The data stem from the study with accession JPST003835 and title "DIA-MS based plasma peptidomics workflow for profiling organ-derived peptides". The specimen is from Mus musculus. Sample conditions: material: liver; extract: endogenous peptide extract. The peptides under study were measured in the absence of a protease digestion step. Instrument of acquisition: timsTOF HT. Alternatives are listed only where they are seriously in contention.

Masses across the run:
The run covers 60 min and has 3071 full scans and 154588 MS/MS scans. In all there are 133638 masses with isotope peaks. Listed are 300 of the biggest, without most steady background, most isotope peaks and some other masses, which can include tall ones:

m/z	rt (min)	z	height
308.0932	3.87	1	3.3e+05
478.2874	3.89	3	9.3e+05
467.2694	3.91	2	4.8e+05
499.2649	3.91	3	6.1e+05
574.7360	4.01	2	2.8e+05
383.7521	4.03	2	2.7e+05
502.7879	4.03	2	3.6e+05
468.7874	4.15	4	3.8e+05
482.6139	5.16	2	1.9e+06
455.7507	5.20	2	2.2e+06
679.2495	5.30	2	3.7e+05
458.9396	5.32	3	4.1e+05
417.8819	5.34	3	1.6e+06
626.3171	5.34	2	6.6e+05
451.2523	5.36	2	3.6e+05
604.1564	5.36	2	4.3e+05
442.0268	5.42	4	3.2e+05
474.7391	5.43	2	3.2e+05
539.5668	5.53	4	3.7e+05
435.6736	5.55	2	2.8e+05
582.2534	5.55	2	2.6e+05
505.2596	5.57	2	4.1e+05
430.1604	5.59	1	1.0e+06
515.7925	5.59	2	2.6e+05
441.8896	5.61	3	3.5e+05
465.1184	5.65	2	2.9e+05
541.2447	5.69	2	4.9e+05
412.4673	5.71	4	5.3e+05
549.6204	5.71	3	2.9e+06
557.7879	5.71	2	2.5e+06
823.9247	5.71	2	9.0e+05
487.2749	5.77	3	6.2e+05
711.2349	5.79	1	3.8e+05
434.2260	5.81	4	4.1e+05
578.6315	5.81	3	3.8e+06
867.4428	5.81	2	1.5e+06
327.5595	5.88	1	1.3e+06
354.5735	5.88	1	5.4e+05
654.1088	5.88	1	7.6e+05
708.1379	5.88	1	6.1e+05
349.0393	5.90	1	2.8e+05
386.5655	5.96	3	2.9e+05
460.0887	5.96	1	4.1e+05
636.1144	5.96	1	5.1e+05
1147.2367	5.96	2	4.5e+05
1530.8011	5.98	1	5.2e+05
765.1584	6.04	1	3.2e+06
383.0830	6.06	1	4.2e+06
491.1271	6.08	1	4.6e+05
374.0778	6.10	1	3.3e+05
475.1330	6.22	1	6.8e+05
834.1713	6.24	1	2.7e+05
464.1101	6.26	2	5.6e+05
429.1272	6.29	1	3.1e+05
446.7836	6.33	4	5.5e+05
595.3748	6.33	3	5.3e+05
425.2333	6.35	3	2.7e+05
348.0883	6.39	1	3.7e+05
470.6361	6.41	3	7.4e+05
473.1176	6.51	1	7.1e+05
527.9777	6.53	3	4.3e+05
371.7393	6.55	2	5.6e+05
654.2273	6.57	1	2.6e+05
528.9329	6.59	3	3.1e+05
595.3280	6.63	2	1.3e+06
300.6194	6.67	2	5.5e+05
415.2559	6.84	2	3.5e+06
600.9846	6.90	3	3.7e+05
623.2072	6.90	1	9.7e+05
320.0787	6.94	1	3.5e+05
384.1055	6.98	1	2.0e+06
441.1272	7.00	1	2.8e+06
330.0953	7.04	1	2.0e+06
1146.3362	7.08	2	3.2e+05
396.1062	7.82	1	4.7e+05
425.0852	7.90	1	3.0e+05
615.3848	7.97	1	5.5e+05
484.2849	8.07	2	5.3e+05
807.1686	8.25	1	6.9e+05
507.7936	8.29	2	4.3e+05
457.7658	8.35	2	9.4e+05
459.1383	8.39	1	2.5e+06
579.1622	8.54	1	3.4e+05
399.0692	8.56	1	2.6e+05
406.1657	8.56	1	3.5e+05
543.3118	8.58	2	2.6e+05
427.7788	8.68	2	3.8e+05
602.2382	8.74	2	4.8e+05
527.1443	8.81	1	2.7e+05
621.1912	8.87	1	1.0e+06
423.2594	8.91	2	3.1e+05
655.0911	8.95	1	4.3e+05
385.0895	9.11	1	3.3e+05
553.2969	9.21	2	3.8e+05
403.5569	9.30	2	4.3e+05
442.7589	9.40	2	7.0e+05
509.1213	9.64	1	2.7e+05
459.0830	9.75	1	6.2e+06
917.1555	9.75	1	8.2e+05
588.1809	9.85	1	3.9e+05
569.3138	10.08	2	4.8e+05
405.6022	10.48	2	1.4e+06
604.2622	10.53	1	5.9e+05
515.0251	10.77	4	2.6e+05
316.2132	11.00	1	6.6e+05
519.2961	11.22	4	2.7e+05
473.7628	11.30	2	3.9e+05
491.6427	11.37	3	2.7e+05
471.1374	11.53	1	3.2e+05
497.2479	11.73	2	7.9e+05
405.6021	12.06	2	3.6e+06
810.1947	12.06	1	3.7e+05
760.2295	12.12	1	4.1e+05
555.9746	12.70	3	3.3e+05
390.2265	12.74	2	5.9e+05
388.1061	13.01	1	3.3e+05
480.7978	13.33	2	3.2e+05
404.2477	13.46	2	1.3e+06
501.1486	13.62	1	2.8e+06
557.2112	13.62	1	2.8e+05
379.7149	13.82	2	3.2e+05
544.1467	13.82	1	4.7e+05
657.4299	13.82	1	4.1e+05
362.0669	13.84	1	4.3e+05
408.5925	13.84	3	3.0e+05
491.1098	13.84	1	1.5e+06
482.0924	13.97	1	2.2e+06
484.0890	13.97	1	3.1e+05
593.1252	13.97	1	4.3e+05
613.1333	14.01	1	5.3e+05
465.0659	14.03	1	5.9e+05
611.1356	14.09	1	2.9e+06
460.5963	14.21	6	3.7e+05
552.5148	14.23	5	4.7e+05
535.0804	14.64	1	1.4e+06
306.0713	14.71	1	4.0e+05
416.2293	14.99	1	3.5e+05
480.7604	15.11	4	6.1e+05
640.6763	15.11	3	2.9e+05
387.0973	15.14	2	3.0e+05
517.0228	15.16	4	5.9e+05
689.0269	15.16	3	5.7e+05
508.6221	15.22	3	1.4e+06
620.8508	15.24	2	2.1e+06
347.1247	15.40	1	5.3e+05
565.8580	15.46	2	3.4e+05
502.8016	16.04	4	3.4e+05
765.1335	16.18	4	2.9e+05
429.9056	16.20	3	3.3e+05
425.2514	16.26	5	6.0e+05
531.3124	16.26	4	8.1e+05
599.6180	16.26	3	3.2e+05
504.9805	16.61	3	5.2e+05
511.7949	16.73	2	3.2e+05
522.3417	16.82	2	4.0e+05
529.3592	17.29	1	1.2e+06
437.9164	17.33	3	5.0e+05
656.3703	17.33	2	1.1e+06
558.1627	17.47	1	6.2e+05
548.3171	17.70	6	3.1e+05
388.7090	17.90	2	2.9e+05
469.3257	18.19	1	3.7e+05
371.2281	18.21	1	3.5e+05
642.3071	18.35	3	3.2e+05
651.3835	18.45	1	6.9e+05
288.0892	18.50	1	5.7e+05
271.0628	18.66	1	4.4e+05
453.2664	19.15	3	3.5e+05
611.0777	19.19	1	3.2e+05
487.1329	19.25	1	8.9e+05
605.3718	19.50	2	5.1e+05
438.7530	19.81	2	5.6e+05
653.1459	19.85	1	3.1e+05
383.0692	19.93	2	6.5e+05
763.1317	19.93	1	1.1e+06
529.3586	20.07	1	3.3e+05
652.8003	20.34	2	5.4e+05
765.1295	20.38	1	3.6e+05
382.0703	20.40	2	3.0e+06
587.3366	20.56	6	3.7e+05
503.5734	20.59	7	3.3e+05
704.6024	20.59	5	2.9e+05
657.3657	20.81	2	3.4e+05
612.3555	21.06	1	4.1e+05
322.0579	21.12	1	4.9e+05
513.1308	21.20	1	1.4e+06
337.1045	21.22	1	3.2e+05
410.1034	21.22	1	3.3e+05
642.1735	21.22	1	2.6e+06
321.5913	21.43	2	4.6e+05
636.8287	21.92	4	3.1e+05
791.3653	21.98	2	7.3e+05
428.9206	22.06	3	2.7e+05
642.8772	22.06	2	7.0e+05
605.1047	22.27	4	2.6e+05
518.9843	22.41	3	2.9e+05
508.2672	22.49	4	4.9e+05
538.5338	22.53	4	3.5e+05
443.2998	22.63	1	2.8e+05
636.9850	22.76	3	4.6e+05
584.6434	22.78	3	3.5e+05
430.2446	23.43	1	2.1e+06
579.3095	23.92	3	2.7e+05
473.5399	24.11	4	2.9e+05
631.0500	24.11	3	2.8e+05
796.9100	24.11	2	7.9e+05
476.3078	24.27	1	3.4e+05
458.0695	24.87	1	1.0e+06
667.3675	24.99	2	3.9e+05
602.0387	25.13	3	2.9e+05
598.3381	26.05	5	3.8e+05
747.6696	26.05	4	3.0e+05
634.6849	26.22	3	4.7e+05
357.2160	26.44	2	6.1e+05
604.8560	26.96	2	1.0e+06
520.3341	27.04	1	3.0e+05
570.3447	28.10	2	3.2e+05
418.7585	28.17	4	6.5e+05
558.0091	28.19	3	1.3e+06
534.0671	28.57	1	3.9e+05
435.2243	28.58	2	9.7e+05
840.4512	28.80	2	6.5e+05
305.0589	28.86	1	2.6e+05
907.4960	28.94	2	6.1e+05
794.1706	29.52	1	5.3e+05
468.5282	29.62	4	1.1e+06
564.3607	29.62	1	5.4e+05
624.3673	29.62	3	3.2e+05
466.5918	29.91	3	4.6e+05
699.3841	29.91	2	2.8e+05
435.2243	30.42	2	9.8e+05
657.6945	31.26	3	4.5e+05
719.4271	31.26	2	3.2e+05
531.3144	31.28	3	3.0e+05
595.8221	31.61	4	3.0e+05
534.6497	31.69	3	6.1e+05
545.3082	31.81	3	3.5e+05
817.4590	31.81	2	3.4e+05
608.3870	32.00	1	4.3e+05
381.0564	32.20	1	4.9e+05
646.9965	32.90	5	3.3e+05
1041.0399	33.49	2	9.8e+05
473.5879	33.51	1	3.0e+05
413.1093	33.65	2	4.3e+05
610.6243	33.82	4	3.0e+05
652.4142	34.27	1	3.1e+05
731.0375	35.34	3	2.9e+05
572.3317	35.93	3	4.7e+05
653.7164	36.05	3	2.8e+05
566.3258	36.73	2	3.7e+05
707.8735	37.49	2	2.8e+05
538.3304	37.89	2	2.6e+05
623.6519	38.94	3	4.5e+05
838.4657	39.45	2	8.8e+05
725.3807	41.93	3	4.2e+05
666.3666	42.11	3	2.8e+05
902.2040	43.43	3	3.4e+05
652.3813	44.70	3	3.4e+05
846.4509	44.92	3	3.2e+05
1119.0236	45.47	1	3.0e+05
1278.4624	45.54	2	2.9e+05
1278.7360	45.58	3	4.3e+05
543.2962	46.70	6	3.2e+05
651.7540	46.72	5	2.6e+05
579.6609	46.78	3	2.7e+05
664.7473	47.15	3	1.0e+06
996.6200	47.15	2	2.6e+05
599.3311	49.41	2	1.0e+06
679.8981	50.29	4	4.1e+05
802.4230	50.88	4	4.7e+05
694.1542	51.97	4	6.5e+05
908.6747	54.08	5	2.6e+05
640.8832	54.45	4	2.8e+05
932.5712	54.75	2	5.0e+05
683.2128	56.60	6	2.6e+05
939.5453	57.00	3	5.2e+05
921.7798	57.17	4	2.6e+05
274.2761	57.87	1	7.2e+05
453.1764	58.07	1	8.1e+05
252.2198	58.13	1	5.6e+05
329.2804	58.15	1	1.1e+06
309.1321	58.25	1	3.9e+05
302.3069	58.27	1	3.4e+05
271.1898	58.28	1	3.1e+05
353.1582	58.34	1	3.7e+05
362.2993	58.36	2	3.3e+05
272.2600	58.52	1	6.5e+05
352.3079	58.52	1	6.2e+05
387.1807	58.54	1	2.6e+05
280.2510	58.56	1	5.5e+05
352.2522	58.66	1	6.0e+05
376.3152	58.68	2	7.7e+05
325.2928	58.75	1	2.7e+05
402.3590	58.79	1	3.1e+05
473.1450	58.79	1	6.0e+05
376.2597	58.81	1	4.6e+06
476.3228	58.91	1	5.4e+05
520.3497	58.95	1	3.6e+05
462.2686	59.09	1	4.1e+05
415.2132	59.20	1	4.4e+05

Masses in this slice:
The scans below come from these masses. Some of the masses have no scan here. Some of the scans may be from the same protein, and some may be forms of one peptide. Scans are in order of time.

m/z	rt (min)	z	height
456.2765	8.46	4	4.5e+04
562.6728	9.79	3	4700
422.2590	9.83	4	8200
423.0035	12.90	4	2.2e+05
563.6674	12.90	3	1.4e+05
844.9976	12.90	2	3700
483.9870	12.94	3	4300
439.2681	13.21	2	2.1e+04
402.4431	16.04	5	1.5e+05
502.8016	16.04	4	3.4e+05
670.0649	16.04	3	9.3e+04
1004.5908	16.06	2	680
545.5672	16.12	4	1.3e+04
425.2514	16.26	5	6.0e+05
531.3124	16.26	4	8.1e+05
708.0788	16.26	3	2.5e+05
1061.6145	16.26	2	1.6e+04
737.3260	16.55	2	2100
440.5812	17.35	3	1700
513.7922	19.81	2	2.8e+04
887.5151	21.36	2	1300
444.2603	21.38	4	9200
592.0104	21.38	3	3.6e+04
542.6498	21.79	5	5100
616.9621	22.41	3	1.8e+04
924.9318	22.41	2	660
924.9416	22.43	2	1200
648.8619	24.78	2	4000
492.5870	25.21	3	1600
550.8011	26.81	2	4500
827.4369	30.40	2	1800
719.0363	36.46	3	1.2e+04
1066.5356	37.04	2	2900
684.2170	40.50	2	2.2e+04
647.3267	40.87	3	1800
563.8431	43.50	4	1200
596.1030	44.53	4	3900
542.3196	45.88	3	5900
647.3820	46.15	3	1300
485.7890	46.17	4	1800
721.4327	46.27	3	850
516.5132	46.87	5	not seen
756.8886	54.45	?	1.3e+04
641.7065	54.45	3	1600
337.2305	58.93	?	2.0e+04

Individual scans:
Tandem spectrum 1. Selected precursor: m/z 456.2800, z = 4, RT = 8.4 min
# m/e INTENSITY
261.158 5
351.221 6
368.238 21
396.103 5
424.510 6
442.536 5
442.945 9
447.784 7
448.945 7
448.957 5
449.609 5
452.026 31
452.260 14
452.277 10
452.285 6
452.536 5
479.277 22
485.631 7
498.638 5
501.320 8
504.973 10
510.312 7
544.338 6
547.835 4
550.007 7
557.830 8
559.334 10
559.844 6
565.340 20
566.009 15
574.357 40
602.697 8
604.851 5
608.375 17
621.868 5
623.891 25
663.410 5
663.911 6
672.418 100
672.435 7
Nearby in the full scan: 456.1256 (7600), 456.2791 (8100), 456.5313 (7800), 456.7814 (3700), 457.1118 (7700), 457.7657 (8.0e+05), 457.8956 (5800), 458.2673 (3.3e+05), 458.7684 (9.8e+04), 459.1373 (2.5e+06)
Interpreted peaks: y9^2 at 510.312, y10^2 at 574.357, y11^2 at 623.891, y12^2 at 672.418, b4 at 479.277, b15^3 at 559.334, y12-H2O^2 at 663.410, y12-NH3^2 at 663.911, precursor-NH3^4 at 452.026, precursor-NH3^4 13C at 452.277
Peptide: RPPQPVKGRVVRASFK
Estimated confidence: good

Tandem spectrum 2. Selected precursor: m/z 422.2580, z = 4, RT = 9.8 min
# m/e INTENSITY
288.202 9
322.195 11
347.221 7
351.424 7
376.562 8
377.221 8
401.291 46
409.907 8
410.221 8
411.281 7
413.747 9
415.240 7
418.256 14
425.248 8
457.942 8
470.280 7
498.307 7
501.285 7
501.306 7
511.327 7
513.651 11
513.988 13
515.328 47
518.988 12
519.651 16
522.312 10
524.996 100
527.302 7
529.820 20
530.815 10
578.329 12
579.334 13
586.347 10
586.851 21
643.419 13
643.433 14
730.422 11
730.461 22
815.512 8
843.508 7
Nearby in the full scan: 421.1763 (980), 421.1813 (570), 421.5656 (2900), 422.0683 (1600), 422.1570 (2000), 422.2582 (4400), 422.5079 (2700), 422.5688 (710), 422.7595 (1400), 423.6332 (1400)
Interpreted peaks: y2 at 288.202, y3 at 401.291, y4 at 515.328, y5 at 643.419, y6 at 730.461, y13^3 at 524.996, b10^2 at 586.347, y4-NH3 at 498.307, precursor^2 at 843.508
Peptide: [Acetyl]-ASERKTKLSKNLLR
Estimated confidence: good

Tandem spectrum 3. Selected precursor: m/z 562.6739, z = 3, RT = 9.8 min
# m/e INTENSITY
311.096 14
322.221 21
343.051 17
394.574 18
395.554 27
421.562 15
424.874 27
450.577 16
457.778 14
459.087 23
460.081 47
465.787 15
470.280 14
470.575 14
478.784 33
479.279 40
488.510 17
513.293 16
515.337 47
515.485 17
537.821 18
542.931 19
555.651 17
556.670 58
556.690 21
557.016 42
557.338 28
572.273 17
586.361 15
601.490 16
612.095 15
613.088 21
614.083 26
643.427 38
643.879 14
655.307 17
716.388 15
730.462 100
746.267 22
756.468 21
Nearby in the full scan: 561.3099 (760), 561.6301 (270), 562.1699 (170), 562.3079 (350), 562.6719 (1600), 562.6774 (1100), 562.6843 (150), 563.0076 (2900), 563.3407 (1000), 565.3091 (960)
Same neutral mass as scan 2, in a different charge state and at about the same time. Shared peaks include that scan's y4, y5 and y6.
Interpreted peaks: y4 at 515.337, y5 at 643.427, y5^2 at 322.221, y6 at 730.462, b8^2 at 478.784, b13^2 at 756.468, b8-NH3^2 at 470.280, b9-H2O^2 at 513.293, precursor-H2O^3 at 556.670
Peptide: [Acetyl]-ASERKTKLSKNLLR
Estimated confidence: tentative

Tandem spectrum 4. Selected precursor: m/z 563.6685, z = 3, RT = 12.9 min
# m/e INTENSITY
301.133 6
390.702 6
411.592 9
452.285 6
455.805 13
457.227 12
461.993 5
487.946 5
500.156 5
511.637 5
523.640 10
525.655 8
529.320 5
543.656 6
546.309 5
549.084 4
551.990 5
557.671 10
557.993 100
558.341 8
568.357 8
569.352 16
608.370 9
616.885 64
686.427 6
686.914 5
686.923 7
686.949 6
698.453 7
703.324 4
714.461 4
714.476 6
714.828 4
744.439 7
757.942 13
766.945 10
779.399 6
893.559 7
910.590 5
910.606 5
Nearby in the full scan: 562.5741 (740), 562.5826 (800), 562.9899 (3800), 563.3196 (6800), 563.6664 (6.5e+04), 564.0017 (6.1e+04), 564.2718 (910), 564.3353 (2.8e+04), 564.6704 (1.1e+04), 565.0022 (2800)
Interpreted peaks: y6 at 714.476, y8 at 910.590, y8^2 at 455.805, y10^2 at 568.357, y11^2 at 616.885, y11^3 at 411.592, y13^3 at 525.655, b2 at 301.133, b3 at 457.227, b6 at 779.399, b13^2 at 757.942, y5-NH3 at 569.352, y8-NH3 at 893.559, y11-NH3^2 at 608.370, y12-NH3^2 at 686.427, precursor-H2O^3 at 557.671, precursor-NH3^3 at 557.993, y12-NH3^2 13C at 686.923
Peptide: NWRPPQPVKGRVVR
Estimated confidence: good

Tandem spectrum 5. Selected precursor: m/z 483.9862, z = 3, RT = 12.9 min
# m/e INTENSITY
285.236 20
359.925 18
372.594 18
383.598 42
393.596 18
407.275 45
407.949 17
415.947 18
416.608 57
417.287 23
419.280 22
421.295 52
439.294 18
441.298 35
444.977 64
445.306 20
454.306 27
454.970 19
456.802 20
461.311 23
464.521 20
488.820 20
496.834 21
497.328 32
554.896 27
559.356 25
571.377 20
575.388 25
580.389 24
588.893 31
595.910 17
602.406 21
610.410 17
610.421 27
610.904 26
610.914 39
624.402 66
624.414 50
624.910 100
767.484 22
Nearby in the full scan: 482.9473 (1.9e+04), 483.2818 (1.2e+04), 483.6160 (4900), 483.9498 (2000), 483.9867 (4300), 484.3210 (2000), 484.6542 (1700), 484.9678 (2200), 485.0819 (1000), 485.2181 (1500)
Interpreted peaks: b9^2 at 496.834, b11^2 at 588.893, b12^2 at 624.402, y9-NH3^2 at 441.298
Peptide: RAARPLAKKIAALA
Estimated confidence: tentative

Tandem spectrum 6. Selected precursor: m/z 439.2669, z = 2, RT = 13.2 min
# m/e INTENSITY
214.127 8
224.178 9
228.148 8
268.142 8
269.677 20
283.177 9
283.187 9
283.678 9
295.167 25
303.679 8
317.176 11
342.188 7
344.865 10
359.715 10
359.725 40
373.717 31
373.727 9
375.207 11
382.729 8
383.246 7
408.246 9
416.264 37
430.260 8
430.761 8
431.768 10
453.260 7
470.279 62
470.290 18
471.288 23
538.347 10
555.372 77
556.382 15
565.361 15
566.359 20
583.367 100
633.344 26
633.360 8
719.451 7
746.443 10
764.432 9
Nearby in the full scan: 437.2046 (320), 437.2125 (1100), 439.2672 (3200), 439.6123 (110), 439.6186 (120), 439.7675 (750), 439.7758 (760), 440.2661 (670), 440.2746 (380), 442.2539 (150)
Interpreted peaks: y2 at 295.167, y3 at 408.246, b2 at 228.148, b4 at 342.188, b5 at 470.279, b6 at 583.367, b7 at 746.443, b7^2 at 373.717, y6-NH3 at 633.360, b3-NH3 at 268.142, b5-NH3 at 453.260, b6-H2O at 565.361, b6-H2O^2 at 283.187, b6-NH3^2 at 283.678, a6 at 555.372, precursor-H2O^2 at 430.260, precursor-NH3^2 at 430.761
Peptide: ARGGKLYL
Estimated confidence: firm

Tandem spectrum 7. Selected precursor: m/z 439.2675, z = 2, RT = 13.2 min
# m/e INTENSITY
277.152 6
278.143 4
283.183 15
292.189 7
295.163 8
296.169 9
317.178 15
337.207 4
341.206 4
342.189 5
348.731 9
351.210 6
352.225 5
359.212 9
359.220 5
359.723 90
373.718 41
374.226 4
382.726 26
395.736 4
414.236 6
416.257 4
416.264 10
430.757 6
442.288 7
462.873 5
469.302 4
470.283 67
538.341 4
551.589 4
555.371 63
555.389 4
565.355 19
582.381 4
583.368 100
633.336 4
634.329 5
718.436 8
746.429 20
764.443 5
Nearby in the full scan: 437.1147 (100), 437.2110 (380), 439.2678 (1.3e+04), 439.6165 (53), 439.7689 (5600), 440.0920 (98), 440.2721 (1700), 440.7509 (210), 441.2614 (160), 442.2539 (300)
The same precursor as scan 6 and at about the same time. Shared peaks include scan 6's b4, b5, b6, b7, b7^2 and y2.
Interpreted peaks: y2 at 295.163, b4 at 342.189, b5 at 470.283, b6 at 583.368, b6^2 at 292.189, b7 at 746.429, b7^2 at 373.718, y2-H2O at 277.152, b6-H2O at 565.355, b6-H2O^2 at 283.183, a5 at 442.288, a6 at 555.371, a7 at 718.436, precursor-NH3^2 at 430.757
Peptide: ARGGKLYL
Estimated confidence: firm

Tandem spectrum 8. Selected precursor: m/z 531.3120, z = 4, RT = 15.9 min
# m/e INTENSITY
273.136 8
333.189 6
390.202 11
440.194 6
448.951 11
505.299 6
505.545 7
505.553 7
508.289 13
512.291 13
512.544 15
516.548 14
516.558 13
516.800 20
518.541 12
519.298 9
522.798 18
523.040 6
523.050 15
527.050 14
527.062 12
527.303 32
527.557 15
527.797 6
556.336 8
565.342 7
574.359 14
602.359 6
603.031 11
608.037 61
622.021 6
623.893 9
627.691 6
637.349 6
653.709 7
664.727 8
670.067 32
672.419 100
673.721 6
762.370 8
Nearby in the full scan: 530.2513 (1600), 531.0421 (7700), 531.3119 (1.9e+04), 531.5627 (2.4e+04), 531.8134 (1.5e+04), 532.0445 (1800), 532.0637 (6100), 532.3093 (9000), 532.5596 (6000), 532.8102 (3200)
Relative to scan 1, this peptide measures about 300.13 Da heavier. Shared peaks include that scan's y10^2, y11^2 and y12^2.
Interpreted peaks: y10^2 at 574.359, y11^2 at 623.893, y12^2 at 672.419, y16^3 at 608.037, y17^3 at 670.067, b6^2 at 390.202, b6-NH3 at 762.370, a2 at 273.136, precursor-NH3^4 at 527.050, internal-PPQPV at 519.298, precursor-NH3^4 13C at 527.303, precursor-NH3^4 13C2 at 527.557
Peptide: NWRPPQPVKGRVVRASFK
Estimated confidence: good

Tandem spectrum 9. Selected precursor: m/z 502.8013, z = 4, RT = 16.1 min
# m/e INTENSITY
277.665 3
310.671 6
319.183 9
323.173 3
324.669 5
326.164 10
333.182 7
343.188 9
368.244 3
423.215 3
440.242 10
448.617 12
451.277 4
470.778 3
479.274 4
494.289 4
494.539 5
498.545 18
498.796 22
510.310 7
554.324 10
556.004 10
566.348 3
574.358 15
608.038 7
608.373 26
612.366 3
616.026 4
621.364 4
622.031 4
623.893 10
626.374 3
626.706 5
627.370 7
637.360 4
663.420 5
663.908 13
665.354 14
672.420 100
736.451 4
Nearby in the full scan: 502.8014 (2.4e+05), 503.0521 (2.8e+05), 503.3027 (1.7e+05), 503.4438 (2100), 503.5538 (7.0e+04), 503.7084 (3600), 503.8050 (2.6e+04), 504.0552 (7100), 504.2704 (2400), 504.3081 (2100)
Against scan 8, this peptide measures about 114.04 Da lighter. Recurring here: scan 8's y10^2, y11^2, y12^2 and y16^3. Moved by the same mass, divided by the ion's charge: that scan's b6^2 to 333.182 (b5^2 here).
Interpreted peaks: y9^2 at 510.310, y10^2 at 574.358, y11^2 at 623.893, y12^2 at 672.420, y12^3 at 448.617, y13^2 at 736.451, y15^3 at 556.004, y16^3 at 608.038, b2 at 343.188, b3 at 440.242, b5 at 665.354, b5^2 at 333.182, b16^3 at 621.364, y12-H2O^2 at 663.420, y12-NH3^2 at 663.908, b2-NH3 at 326.164, b3-NH3 at 423.215, b5-NH3^2 at 324.669, a5 at 637.360, precursor-NH3^4 at 498.545, internal-PPQ at 323.173, internal-RPPQ at 479.274, precursor-NH3^4 13C at 498.796
Peptide: WRPPQPVKGRVVRASFK
Estimated confidence: firm

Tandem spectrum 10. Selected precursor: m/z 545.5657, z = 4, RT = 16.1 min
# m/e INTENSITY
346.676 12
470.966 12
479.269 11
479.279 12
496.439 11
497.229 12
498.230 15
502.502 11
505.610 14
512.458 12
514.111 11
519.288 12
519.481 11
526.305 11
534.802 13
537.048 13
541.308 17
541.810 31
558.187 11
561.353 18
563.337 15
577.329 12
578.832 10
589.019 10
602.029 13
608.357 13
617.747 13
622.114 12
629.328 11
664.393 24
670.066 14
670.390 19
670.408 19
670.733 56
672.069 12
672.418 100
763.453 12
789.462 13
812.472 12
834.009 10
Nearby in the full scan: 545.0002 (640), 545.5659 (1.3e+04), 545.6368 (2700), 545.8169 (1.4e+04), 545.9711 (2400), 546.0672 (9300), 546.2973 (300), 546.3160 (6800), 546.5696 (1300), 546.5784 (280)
Interpreted peaks: y5 at 608.357, y12^2 at 672.418, y17^3 at 670.066, y7-NH3 at 789.462, b4-NH3 at 497.229, precursor-NH3^4 at 541.308, internal-RPPQ at 479.269
Peptide: GNWRPPQPVKGRVVRASFK
Estimated confidence: tentative

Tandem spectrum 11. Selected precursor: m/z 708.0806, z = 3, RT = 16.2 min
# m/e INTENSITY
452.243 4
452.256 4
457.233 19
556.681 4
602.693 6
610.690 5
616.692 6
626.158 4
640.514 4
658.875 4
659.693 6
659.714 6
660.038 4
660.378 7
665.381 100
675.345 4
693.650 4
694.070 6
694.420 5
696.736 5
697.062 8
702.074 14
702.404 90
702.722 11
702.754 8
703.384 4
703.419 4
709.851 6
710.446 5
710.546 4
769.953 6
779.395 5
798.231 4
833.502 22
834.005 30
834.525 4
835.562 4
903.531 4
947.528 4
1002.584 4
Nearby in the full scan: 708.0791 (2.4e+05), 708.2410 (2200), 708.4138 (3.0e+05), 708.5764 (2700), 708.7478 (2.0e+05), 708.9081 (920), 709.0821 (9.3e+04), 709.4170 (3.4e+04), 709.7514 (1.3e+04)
Against scan 4, the neutral mass is about 433.24 Da heavier. Shared peaks include that scan's b3 and b6. Moved by the same mass, divided by the ion's charge: scan 4's y11^2 to 833.502 (y15^2 here).
Interpreted peaks: y4 at 452.256, y15^2 at 833.502, b3 at 457.233, b6 at 779.395, b11^2 at 658.875, y9-NH3 at 1002.584, precursor-H2O^3 at 702.074, precursor-NH3^3 at 702.404, y15^2 13C at 834.005
Peptide: NWRPPQPVKGRVVRASFK
Estimated confidence: tentative

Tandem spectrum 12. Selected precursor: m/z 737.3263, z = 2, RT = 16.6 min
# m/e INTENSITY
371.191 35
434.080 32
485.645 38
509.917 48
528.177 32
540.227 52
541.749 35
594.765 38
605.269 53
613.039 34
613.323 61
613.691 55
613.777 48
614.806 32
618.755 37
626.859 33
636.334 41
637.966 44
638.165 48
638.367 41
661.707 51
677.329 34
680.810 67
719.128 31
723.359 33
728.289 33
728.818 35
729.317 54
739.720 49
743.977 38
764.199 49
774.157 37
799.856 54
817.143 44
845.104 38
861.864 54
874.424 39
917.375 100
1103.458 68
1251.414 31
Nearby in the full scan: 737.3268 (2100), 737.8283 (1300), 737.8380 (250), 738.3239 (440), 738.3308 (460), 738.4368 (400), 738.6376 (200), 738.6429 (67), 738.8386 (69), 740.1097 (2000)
Interpreted peaks: y9 at 917.375, y10 at 1103.458, y12^2 at 680.810, b3 at 371.191, b11-NH3^2 at 613.777, precursor-NH3^2 at 728.818, precursor-NH3^2 13C at 729.317
Peptide: [Acetyl]-AKEWGYASHNGPD
Estimated confidence: good

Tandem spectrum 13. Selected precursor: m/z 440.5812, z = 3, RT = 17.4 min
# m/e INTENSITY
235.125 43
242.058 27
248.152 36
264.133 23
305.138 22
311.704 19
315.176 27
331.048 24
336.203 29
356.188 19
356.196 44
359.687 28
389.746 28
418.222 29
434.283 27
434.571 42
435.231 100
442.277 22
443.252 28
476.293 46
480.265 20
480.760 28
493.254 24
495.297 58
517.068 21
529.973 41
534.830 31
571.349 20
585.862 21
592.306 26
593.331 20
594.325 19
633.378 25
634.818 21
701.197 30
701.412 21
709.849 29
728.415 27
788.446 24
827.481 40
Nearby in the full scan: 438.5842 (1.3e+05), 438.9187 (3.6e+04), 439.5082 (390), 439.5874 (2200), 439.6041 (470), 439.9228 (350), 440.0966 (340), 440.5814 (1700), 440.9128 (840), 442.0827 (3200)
Interpreted peaks: y3 at 356.196, y4 at 493.254, y7 at 788.446, y8^2 at 443.252, b4 at 435.231, b6^2 at 315.176, b7 at 728.415, b8 at 827.481, precursor-H2O^3 at 434.571, internal-VVH at 336.203, internal-PVVHTV at 633.378
Peptide: HPSLPPVVHTVH
Estimated confidence: firm

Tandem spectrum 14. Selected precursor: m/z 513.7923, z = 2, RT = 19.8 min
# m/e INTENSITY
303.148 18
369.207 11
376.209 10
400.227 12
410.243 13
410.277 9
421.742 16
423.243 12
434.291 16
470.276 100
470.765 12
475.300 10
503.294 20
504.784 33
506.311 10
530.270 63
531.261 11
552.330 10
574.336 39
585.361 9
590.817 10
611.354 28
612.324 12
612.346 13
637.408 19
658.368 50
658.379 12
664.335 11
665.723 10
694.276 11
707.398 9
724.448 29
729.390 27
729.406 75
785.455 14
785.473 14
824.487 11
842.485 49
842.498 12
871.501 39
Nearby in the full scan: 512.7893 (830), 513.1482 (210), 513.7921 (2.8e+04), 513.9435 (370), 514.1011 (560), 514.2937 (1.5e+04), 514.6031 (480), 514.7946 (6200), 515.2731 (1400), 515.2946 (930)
Interpreted peaks: y2 at 303.148, y4 at 530.270, y5 at 658.368, y6 at 729.406, y7 at 842.485, y7^2 at 421.742, y8^2 at 470.276, b4 at 369.207, b6 at 611.354, b7 at 724.448, b8 at 871.501, b7-NH3 at 707.398, precursor-H2O^2 at 504.784, internal-PLAK at 410.277, internal-PLAKNL at 637.408
Peptide: SPLAKNLFH
Estimated confidence: firm

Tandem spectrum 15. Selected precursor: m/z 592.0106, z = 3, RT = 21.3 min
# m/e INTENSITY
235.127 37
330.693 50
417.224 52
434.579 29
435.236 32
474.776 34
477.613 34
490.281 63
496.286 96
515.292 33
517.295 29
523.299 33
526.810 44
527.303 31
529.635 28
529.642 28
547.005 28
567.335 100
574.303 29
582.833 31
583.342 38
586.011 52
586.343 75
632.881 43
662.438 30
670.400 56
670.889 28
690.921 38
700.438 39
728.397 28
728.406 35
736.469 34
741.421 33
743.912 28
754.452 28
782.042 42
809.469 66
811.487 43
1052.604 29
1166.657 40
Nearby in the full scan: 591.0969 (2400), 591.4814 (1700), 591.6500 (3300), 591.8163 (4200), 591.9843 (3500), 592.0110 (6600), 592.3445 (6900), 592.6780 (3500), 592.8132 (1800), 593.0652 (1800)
Compared with scan 13, this peptide measures about 454.29 Da heavier. The peaks in common include that scan's b4 and b7. Shifted by that mass, divided by the ion's charge: that scan's y8^2 to 670.400 (y13^2 here).
Interpreted peaks: y13^2 at 670.400, b4 at 435.236, b7 at 728.406, b11^2 at 582.833, b14^2 at 743.912, y10-NH3^2 at 515.292, b4-H2O at 417.224, b8-H2O at 809.469, precursor-H2O^3 at 586.011, precursor-NH3^3 at 586.343
Peptide: HPSLPPVVHTVHGKVLG
Estimated confidence: good

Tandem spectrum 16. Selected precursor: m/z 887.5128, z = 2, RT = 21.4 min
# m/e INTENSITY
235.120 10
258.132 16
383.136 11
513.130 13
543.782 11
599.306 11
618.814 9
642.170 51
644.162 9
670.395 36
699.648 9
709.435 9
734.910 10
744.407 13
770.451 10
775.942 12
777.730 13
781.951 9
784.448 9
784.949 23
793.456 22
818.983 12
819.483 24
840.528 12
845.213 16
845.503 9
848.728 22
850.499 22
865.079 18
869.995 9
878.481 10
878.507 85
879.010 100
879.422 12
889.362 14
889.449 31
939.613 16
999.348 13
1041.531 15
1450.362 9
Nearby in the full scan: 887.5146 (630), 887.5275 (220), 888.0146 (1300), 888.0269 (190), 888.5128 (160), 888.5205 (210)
Interpreted peaks: y7 at 709.435, y13^2 at 670.395, y15^2 at 770.451, y16^2 at 818.983, b2 at 235.120, b15^2 at 793.456, b14-H2O^2 at 734.910, b15-H2O^2 at 784.448, b15-NH3^2 at 784.949, precursor-H2O^2 at 878.507, precursor-NH3^2 at 879.010, y16^2 13C at 819.483
Peptide: HPSLPPVVHTVHGKVLG
Estimated confidence: good

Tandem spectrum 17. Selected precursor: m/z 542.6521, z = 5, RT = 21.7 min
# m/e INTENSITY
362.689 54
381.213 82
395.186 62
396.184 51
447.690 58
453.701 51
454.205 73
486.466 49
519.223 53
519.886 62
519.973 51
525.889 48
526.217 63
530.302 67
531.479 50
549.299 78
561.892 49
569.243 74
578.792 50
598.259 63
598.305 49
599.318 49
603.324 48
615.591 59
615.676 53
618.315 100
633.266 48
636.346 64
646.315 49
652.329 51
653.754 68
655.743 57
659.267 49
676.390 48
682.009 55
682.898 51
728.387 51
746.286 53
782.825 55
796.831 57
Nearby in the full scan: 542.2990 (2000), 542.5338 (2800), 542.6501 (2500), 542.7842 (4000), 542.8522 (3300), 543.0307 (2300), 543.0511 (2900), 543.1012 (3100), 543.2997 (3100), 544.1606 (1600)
Interpreted peaks: y3 at 381.213, y6 at 652.329, b10^2 at 598.259, b3-H2O at 395.186, b5-NH3 at 646.315
Peptide: QFHLHWGSSDDHGSEHTVDGVKYA
Estimated confidence: tentative

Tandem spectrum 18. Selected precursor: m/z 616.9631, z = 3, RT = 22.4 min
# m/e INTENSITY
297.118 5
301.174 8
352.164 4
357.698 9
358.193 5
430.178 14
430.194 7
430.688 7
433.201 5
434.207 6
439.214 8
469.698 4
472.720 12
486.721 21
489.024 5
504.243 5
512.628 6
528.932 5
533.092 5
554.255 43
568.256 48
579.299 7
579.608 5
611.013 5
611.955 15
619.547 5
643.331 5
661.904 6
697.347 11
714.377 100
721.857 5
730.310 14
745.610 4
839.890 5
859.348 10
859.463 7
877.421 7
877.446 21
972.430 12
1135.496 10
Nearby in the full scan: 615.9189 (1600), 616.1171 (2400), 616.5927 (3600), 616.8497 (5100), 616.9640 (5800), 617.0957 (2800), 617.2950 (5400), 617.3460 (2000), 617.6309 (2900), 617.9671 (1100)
Interpreted peaks: y4 at 433.201, y5 at 504.243, y7 at 714.377, y7^2 at 357.698, y8 at 877.446, y12^2 at 721.857, b6 at 730.310, b7 at 859.348, b7^2 at 430.178, b8 at 972.430, b8^2 at 486.721, b9 at 1135.496, b9^2 at 568.256, y7-NH3 at 697.347
Peptide: GPDHWHELYPIAKGDN
Estimated confidence: good

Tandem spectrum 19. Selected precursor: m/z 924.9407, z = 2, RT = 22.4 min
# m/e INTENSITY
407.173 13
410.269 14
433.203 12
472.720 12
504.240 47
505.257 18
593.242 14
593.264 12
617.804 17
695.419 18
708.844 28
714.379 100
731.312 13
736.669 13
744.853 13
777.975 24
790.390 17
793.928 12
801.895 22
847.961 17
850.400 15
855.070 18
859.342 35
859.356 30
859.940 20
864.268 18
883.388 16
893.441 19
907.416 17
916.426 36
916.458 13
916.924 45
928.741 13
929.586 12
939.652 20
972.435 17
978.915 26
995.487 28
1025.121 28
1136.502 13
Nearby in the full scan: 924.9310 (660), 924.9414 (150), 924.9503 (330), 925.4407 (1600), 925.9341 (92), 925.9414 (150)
The same neutral mass as scan 18, at another charge and at about the same time. The peaks in common include scan 18's b7, b8, y4, y5 and y7.
Interpreted peaks: y4 at 433.203, y5 at 504.240, y7 at 714.379, y13^2 at 790.390, b4 at 407.173, b5 at 593.242, b7 at 859.342, b8 at 972.435, b12^2 at 708.844, b15-NH3^2 at 850.400, precursor-NH3^2 at 916.426, precursor-NH3^2 13C at 916.924
Peptide: GPDHWHELYPIAKGDN
Estimated confidence: firm

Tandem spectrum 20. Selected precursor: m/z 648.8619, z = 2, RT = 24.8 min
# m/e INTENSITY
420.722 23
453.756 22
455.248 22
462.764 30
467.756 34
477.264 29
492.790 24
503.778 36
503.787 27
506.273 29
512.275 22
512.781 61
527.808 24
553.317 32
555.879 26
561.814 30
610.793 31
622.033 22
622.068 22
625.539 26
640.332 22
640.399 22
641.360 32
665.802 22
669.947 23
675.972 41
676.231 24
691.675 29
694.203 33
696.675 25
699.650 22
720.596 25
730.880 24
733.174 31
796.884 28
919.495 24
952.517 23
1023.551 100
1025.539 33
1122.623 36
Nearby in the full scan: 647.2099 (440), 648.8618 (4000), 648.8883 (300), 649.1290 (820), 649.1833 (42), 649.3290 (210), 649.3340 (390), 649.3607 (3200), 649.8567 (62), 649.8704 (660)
Interpreted peaks: b9 at 952.517, b10 at 1023.551, b10^2 at 512.275, b11 at 1122.623, b11^2 at 561.814, b9-H2O^2 at 467.756
Peptide: EALKQPDGIAVVG
Estimated confidence: good

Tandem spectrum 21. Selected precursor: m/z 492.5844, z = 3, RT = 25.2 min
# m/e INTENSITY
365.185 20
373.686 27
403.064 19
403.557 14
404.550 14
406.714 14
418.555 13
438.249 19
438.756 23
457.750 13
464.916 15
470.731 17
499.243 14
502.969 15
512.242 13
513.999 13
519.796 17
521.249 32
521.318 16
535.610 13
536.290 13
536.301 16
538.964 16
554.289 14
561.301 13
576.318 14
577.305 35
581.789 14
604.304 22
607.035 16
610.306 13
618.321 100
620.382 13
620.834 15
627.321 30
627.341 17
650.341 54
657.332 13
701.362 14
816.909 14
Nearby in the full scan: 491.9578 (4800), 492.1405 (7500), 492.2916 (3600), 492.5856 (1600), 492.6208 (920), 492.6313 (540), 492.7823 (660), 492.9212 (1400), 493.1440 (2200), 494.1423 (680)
Interpreted peaks: y6^2 at 365.185, y8^2 at 470.731, b4 at 536.301, b5 at 650.341, b7^2 at 438.249, b10^2 at 627.321, b10-H2O^2 at 618.321
Peptide: LVHWNPKYNTFG
Estimated confidence: good

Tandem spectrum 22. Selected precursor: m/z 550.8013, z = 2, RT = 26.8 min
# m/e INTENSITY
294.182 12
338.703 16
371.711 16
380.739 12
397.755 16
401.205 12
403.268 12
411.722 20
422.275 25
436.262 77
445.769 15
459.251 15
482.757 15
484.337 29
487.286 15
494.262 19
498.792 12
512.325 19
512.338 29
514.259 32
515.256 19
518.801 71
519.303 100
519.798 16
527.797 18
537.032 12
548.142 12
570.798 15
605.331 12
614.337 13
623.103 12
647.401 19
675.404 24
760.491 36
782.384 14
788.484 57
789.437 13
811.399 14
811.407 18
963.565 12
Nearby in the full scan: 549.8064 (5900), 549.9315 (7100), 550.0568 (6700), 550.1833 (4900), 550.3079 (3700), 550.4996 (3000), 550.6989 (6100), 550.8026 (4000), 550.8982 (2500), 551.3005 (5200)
Interpreted peaks: b5 at 512.325, b6 at 675.404, b7 at 788.484, b8-H2O^2 at 459.251, a5 at 484.337, a6 at 647.401, precursor-CH4SO^2 at 518.801
Peptide: RGGKLYLM[Oxidation]F
Estimated confidence: good

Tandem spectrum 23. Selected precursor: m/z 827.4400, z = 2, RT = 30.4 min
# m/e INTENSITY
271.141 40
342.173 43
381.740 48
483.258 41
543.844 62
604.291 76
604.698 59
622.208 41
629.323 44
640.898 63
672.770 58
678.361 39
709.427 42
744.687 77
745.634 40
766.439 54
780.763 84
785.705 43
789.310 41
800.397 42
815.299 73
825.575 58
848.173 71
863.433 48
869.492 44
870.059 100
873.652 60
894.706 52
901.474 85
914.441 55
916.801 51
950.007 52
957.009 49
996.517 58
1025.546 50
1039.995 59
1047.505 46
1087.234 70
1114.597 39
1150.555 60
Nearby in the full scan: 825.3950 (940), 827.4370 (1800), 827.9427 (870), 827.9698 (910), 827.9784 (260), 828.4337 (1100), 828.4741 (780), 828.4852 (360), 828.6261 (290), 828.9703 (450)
Interpreted peaks: y9 at 1025.546, b4 at 342.173, b7 at 629.323, b9 at 863.433, b12-H2O at 1150.555
Peptide: AAAQSTVYAFSARPLT
Estimated confidence: tentative

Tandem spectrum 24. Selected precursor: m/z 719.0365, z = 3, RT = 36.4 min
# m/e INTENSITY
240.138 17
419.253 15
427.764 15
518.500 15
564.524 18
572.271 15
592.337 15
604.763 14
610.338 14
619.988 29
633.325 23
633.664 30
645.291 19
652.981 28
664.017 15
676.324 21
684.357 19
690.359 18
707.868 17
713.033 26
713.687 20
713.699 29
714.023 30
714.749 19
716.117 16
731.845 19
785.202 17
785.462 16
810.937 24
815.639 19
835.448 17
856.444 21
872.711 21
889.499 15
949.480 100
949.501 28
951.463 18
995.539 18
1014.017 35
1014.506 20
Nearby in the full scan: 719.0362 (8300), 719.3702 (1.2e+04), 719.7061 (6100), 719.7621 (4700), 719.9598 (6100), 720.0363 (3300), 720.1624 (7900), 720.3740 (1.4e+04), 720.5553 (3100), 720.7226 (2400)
Interpreted peaks: y15^2 at 835.448, y17^2 at 949.480, y17^3 at 633.325, y18^2 at 1014.017, b2-H2O at 240.138, precursor-H2O^3 at 713.033, y17^3 13C at 633.664
Peptide: KEPMTVSSDQMAKLRSLFS
Estimated confidence: tentative

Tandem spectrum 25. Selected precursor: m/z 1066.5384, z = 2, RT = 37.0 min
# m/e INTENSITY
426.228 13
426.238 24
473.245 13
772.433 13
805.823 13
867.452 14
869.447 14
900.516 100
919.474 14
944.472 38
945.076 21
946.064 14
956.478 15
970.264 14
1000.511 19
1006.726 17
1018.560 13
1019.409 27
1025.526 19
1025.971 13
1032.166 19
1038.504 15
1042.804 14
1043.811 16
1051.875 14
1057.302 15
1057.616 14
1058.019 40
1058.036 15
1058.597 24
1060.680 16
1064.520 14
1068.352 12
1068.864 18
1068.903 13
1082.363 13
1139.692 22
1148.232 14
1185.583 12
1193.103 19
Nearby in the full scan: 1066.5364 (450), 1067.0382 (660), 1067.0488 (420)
Interpreted peaks: y9 at 900.516, b4 at 426.238, b8 at 867.452, b19^2 at 1000.511, precursor-NH3^2 at 1058.019
Peptide: PSLQPWSASYDPGSAKTILN
Estimated confidence: tentative

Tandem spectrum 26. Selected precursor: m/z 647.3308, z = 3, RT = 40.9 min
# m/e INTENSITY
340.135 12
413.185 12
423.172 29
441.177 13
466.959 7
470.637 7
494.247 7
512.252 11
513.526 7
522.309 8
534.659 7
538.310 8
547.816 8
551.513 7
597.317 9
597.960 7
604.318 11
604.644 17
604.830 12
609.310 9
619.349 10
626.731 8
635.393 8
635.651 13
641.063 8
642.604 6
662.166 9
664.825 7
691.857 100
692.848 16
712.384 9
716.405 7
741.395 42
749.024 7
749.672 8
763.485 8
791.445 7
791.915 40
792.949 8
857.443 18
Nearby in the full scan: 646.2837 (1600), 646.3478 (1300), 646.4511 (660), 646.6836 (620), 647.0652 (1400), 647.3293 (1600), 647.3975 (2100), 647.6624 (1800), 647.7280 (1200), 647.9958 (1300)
Interpreted peaks: y4 at 522.309, y5 at 635.393, y6 at 763.485, y10^2 at 604.830, y12^2 at 691.857, y13^2 at 741.395, y14^2 at 791.915, y15^2 at 857.443, y16^3 at 604.318, y9-H2O^2 at 538.310, b3-H2O at 340.135, b4-H2O at 441.177
Peptide: EPMTVSSDQMAKLRSLF
Estimated confidence: firm

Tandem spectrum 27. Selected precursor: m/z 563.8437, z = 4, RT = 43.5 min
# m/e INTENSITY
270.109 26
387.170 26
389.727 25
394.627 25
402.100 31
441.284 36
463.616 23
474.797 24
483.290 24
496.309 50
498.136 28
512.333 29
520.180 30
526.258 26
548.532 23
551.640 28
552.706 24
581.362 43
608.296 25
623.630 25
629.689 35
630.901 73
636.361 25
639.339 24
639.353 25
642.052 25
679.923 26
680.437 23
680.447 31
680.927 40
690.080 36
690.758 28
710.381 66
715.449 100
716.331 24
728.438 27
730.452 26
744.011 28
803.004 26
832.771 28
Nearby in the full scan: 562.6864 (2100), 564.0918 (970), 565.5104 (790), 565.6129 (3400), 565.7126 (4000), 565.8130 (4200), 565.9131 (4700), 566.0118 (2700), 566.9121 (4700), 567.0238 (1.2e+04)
Interpreted peaks: y6 at 730.452, y12^2 at 679.923, y13^2 at 715.449, y19^3 at 690.080, b4 at 441.284, b7 at 710.381, internal-PDG at 270.109
Peptide: ALKQPDGIAVVGIFLKIGREK
Estimated confidence: good

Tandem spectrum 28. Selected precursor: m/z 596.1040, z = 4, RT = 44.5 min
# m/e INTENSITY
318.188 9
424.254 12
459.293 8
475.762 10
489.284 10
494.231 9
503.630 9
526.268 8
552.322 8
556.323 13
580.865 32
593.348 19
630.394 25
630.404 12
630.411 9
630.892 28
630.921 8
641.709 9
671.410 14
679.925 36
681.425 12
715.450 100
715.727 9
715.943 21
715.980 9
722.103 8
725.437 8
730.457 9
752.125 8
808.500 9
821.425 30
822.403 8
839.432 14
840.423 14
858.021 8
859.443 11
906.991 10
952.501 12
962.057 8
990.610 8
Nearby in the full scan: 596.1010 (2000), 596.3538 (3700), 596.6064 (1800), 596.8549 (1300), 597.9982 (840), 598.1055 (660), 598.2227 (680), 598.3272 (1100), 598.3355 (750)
Compared with scan 27, the neutral mass is about 129.04 Da heavier. The peaks in common include that scan's y6, y12^2 and y13^2. Shifted by that mass: scan 27's b7 to 839.432 (b8 here).
Interpreted peaks: y4 at 489.284, y6 at 730.457, y8 at 990.610, y10^2 at 580.865, y11^2 at 630.394, y12^2 at 679.925, y13^2 at 715.450, y16^2 at 858.021, b8 at 839.432, b9 at 952.501, y12-NH3^2 at 671.410, y18-NH3^2 at 962.057, b4-H2O at 424.254, b5-H2O at 552.322, b8-H2O at 821.425, b8-NH3 at 822.403, y11^2 13C at 630.892
Peptide: EALKQPDGIAVVGIFLKIGREK
Estimated confidence: good

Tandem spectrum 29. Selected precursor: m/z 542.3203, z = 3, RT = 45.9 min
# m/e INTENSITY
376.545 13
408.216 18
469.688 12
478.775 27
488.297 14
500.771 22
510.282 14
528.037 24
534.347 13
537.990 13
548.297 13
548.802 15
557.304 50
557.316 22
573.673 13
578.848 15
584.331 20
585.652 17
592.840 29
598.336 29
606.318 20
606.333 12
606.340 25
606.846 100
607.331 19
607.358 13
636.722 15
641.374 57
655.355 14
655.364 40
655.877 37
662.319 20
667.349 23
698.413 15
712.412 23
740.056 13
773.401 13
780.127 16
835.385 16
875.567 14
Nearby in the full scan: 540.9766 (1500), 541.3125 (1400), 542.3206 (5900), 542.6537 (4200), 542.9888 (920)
Interpreted peaks: b6 at 667.349, b10^2 at 557.304, b12^2 at 655.364, b10-H2O^2 at 548.297, b10-H2O^2 13C at 548.802
Peptide: HLSSNKFSVLVPLLA
Estimated confidence: good

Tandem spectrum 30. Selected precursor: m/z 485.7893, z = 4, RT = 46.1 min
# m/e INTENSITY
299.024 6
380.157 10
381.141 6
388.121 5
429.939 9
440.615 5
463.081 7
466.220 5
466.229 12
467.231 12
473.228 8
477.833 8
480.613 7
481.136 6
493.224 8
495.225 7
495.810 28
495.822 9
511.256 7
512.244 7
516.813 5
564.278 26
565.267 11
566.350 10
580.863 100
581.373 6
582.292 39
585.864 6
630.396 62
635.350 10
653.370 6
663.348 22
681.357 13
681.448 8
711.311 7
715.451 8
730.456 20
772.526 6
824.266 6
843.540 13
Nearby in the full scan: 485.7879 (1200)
Against scan 28, this peptide measures about 441.26 Da lighter. Recurring here: that scan's y6, y10^2, y11^2 and y13^2.
Interpreted peaks: y6 at 730.456, y7 at 843.540, y8^2 at 495.810, y10^2 at 580.863, y11^2 at 630.396, y13^2 at 715.451, b5 at 511.256, b6 at 582.292, b7 at 681.357, b4-H2O at 380.157, b4-NH3 at 381.141, b6-H2O at 564.278, b6-NH3 at 565.267, b7-H2O at 663.348
Peptide: QPDGIAVVGIFLKIGREK
Estimated confidence: good

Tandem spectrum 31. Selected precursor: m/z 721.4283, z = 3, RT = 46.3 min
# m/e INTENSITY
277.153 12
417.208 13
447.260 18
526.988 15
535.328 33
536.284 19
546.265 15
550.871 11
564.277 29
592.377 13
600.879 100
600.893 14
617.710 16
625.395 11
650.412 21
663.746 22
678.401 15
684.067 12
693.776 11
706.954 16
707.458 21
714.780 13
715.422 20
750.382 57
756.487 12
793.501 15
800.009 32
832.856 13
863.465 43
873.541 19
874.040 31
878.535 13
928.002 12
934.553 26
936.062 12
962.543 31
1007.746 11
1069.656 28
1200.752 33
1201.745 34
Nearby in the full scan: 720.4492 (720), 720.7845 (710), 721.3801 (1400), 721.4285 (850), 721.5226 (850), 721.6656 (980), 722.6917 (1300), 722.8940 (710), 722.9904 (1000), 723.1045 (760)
Interpreted peaks: y11 at 1200.752, y11^2 at 600.879, y12^2 at 650.412, y13^2 at 706.954, y14^2 at 756.487, y15^2 at 800.009, y16^2 at 873.541, y17^3 at 625.395, b4 at 417.208, b5 at 564.277, b7 at 750.382, b8 at 863.465, b9 at 962.543, b18^2 at 934.553, y2-H2O at 277.153, b5-H2O at 546.265, a5 at 536.284, precursor-H2O^3 at 715.422, internal-FSVL at 447.260, y13^2 13C at 707.458, y16^2 13C at 874.040, y11 13C at 1201.745
Peptide: SSNKFSVLVPLLARGGKLYL
Estimated confidence: good

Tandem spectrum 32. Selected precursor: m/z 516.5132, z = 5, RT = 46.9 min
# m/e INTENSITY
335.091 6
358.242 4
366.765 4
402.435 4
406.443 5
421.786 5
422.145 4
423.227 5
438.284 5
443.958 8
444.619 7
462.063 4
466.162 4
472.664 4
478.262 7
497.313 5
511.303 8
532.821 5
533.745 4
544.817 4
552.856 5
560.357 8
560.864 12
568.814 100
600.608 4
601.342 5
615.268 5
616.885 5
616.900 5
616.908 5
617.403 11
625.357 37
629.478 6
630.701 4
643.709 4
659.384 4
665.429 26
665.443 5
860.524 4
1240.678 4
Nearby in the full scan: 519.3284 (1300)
Interpreted peaks: y5 at 629.478, y9^2 at 560.357, y10^2 at 616.900, y11^2 at 665.429, y11^3 at 443.958, b8^2 at 511.303, b9^2 at 568.814, b10^2 at 625.357
Peptide: RGYRYVILDIPLLFETKKLLK
Estimated confidence: good

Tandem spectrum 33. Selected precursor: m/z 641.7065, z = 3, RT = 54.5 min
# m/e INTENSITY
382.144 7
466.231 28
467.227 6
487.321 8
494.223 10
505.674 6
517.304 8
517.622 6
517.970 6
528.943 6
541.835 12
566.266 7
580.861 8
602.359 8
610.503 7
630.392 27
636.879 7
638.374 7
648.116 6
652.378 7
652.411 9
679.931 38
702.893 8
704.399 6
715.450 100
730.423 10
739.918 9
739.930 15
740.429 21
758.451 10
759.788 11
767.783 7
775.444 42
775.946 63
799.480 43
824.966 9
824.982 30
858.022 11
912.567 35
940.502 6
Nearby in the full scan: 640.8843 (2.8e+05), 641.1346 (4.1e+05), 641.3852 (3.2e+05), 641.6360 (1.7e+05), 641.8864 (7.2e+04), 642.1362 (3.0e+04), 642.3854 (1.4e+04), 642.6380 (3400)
Relative to scan 30, the neutral mass is about 17.03 Da lighter. The peaks in common include that scan's y10^2, y11^2 and y13^2. Shifted by that mass: scan 30's b5 to 494.223.
Interpreted peaks: y5 at 602.359, y10^2 at 580.861, y11^2 at 630.392, y12^2 at 679.931, y13^2 at 715.450, y16^2 at 858.022, b5 at 494.223, b13-H2O^2 at 652.378, a5 at 466.231
Peptide: [Gln->pyro-Glu]-QPDGIAVVGIFLKIGREK
Estimated confidence: good

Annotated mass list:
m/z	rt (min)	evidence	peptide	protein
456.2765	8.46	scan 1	RPPQPVKGRVVRASFK	Ca3
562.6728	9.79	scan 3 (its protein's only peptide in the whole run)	[Acetyl]-ASERKTKLSKNLLR (uncertain)	Mphosph6, if the peptide is right (rests on one peptide)
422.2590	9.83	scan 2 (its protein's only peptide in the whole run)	[Acetyl]-ASERKTKLSKNLLR	Mphosph6 (rests on one peptide)
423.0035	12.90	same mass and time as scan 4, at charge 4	NWRPPQPVKGRVVR	Ca3
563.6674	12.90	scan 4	NWRPPQPVKGRVVR	Ca3
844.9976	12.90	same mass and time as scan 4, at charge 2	NWRPPQPVKGRVVR	Ca3
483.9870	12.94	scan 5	RAARPLAKKIAALA (uncertain)	Ces1, if the peptide is right
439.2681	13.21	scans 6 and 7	ARGGKLYL	Nudt7
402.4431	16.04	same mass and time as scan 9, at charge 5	WRPPQPVKGRVVRASFK	Ca3
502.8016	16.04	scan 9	WRPPQPVKGRVVRASFK	Ca3
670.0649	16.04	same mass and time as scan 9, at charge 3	WRPPQPVKGRVVRASFK	Ca3
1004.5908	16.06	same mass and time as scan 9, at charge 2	WRPPQPVKGRVVRASFK	Ca3
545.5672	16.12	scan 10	GNWRPPQPVKGRVVRASFK (uncertain)	Ca3, if the peptide is right
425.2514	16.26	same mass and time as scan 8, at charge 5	NWRPPQPVKGRVVRASFK	Ca3
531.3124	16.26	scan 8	NWRPPQPVKGRVVRASFK	Ca3
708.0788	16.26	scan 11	NWRPPQPVKGRVVRASFK (uncertain)	Ca3, if the peptide is right
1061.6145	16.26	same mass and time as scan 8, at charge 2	NWRPPQPVKGRVVRASFK	Ca3
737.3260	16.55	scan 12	[Acetyl]-AKEWGYASHNGPD	Ca3
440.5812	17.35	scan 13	HPSLPPVVHTVH	Ces1
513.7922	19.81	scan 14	SPLAKNLFH	Ces1 (or a close relative)
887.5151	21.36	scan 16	HPSLPPVVHTVHGKVLG	Ces1
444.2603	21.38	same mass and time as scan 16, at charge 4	HPSLPPVVHTVHGKVLG	Ces1
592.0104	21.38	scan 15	HPSLPPVVHTVHGKVLG	Ces1
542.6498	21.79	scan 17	QFHLHWGSSDDHGSEHTVDGVKYA (uncertain)	Ca3, if the peptide is right
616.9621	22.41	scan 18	GPDHWHELYPIAKGDN	Ca3
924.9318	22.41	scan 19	GPDHWHELYPIAKGDN	Ca3
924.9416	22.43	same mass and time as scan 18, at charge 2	GPDHWHELYPIAKGDN	Ca3
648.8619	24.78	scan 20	EALKQPDGIAVVG	Ca3
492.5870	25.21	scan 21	LVHWNPKYNTFG	Ca3
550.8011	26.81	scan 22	RGGKLYLM[Oxidation]F	Nudt7
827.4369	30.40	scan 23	AAAQSTVYAFSARPLT (uncertain)	Gpx1, if the peptide is right
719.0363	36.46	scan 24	KEPMTVSSDQMAKLRSLFS (uncertain)	Ca3, if the peptide is right
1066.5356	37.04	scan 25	PSLQPWSASYDPGSAKTILN (uncertain)	Ca3, if the peptide is right
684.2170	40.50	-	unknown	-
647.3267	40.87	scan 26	EPMTVSSDQMAKLRSLF	Ca3
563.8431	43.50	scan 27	ALKQPDGIAVVGIFLKIGREK	Ca3
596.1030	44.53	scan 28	EALKQPDGIAVVGIFLKIGREK	Ca3
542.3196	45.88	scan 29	HLSSNKFSVLVPLLA	Nudt7
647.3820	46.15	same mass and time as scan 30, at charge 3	QPDGIAVVGIFLKIGREK	Ca3
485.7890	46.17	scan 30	QPDGIAVVGIFLKIGREK	Ca3
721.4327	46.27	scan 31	SSNKFSVLVPLLARGGKLYL	Nudt7
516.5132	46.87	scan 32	RGYRYVILDIPLLFETKKLLK	Dcakd
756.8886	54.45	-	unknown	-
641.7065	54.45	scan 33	[Gln->pyro-Glu]-QPDGIAVVGIFLKIGREK	Ca3
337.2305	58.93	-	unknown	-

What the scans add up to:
- Scans 1, 4, 8, 9, 12, 18, 19, 20, 21, 26, 27, 28, 30 and 33: 12 peptides of Carbonic anhydrase 3 (Ca3, P16015). These scans cover residues 2-27, 120-153, 213-229 and 243-260 of its 260 residues. Scans 10, 11, 17, 24 and 25 may belong here too.
- Scans 6, 7, 22, 29 and 31: 4 peptides of Peroxisomal coenzyme A diphosphatase NUDT7 (Nudt7, Q99P30). These scans cover residues 34-57 of its 236 residues.
- Scans 13, 14, 15 and 16: 3 peptides of Liver carboxylesterase 1 (Ces1, Q8VCC2). These scans cover residues 19-35 and 233-241 of its 565 residues. 1 of the peptides could also come from a close relative. Scan 5 may belong here too.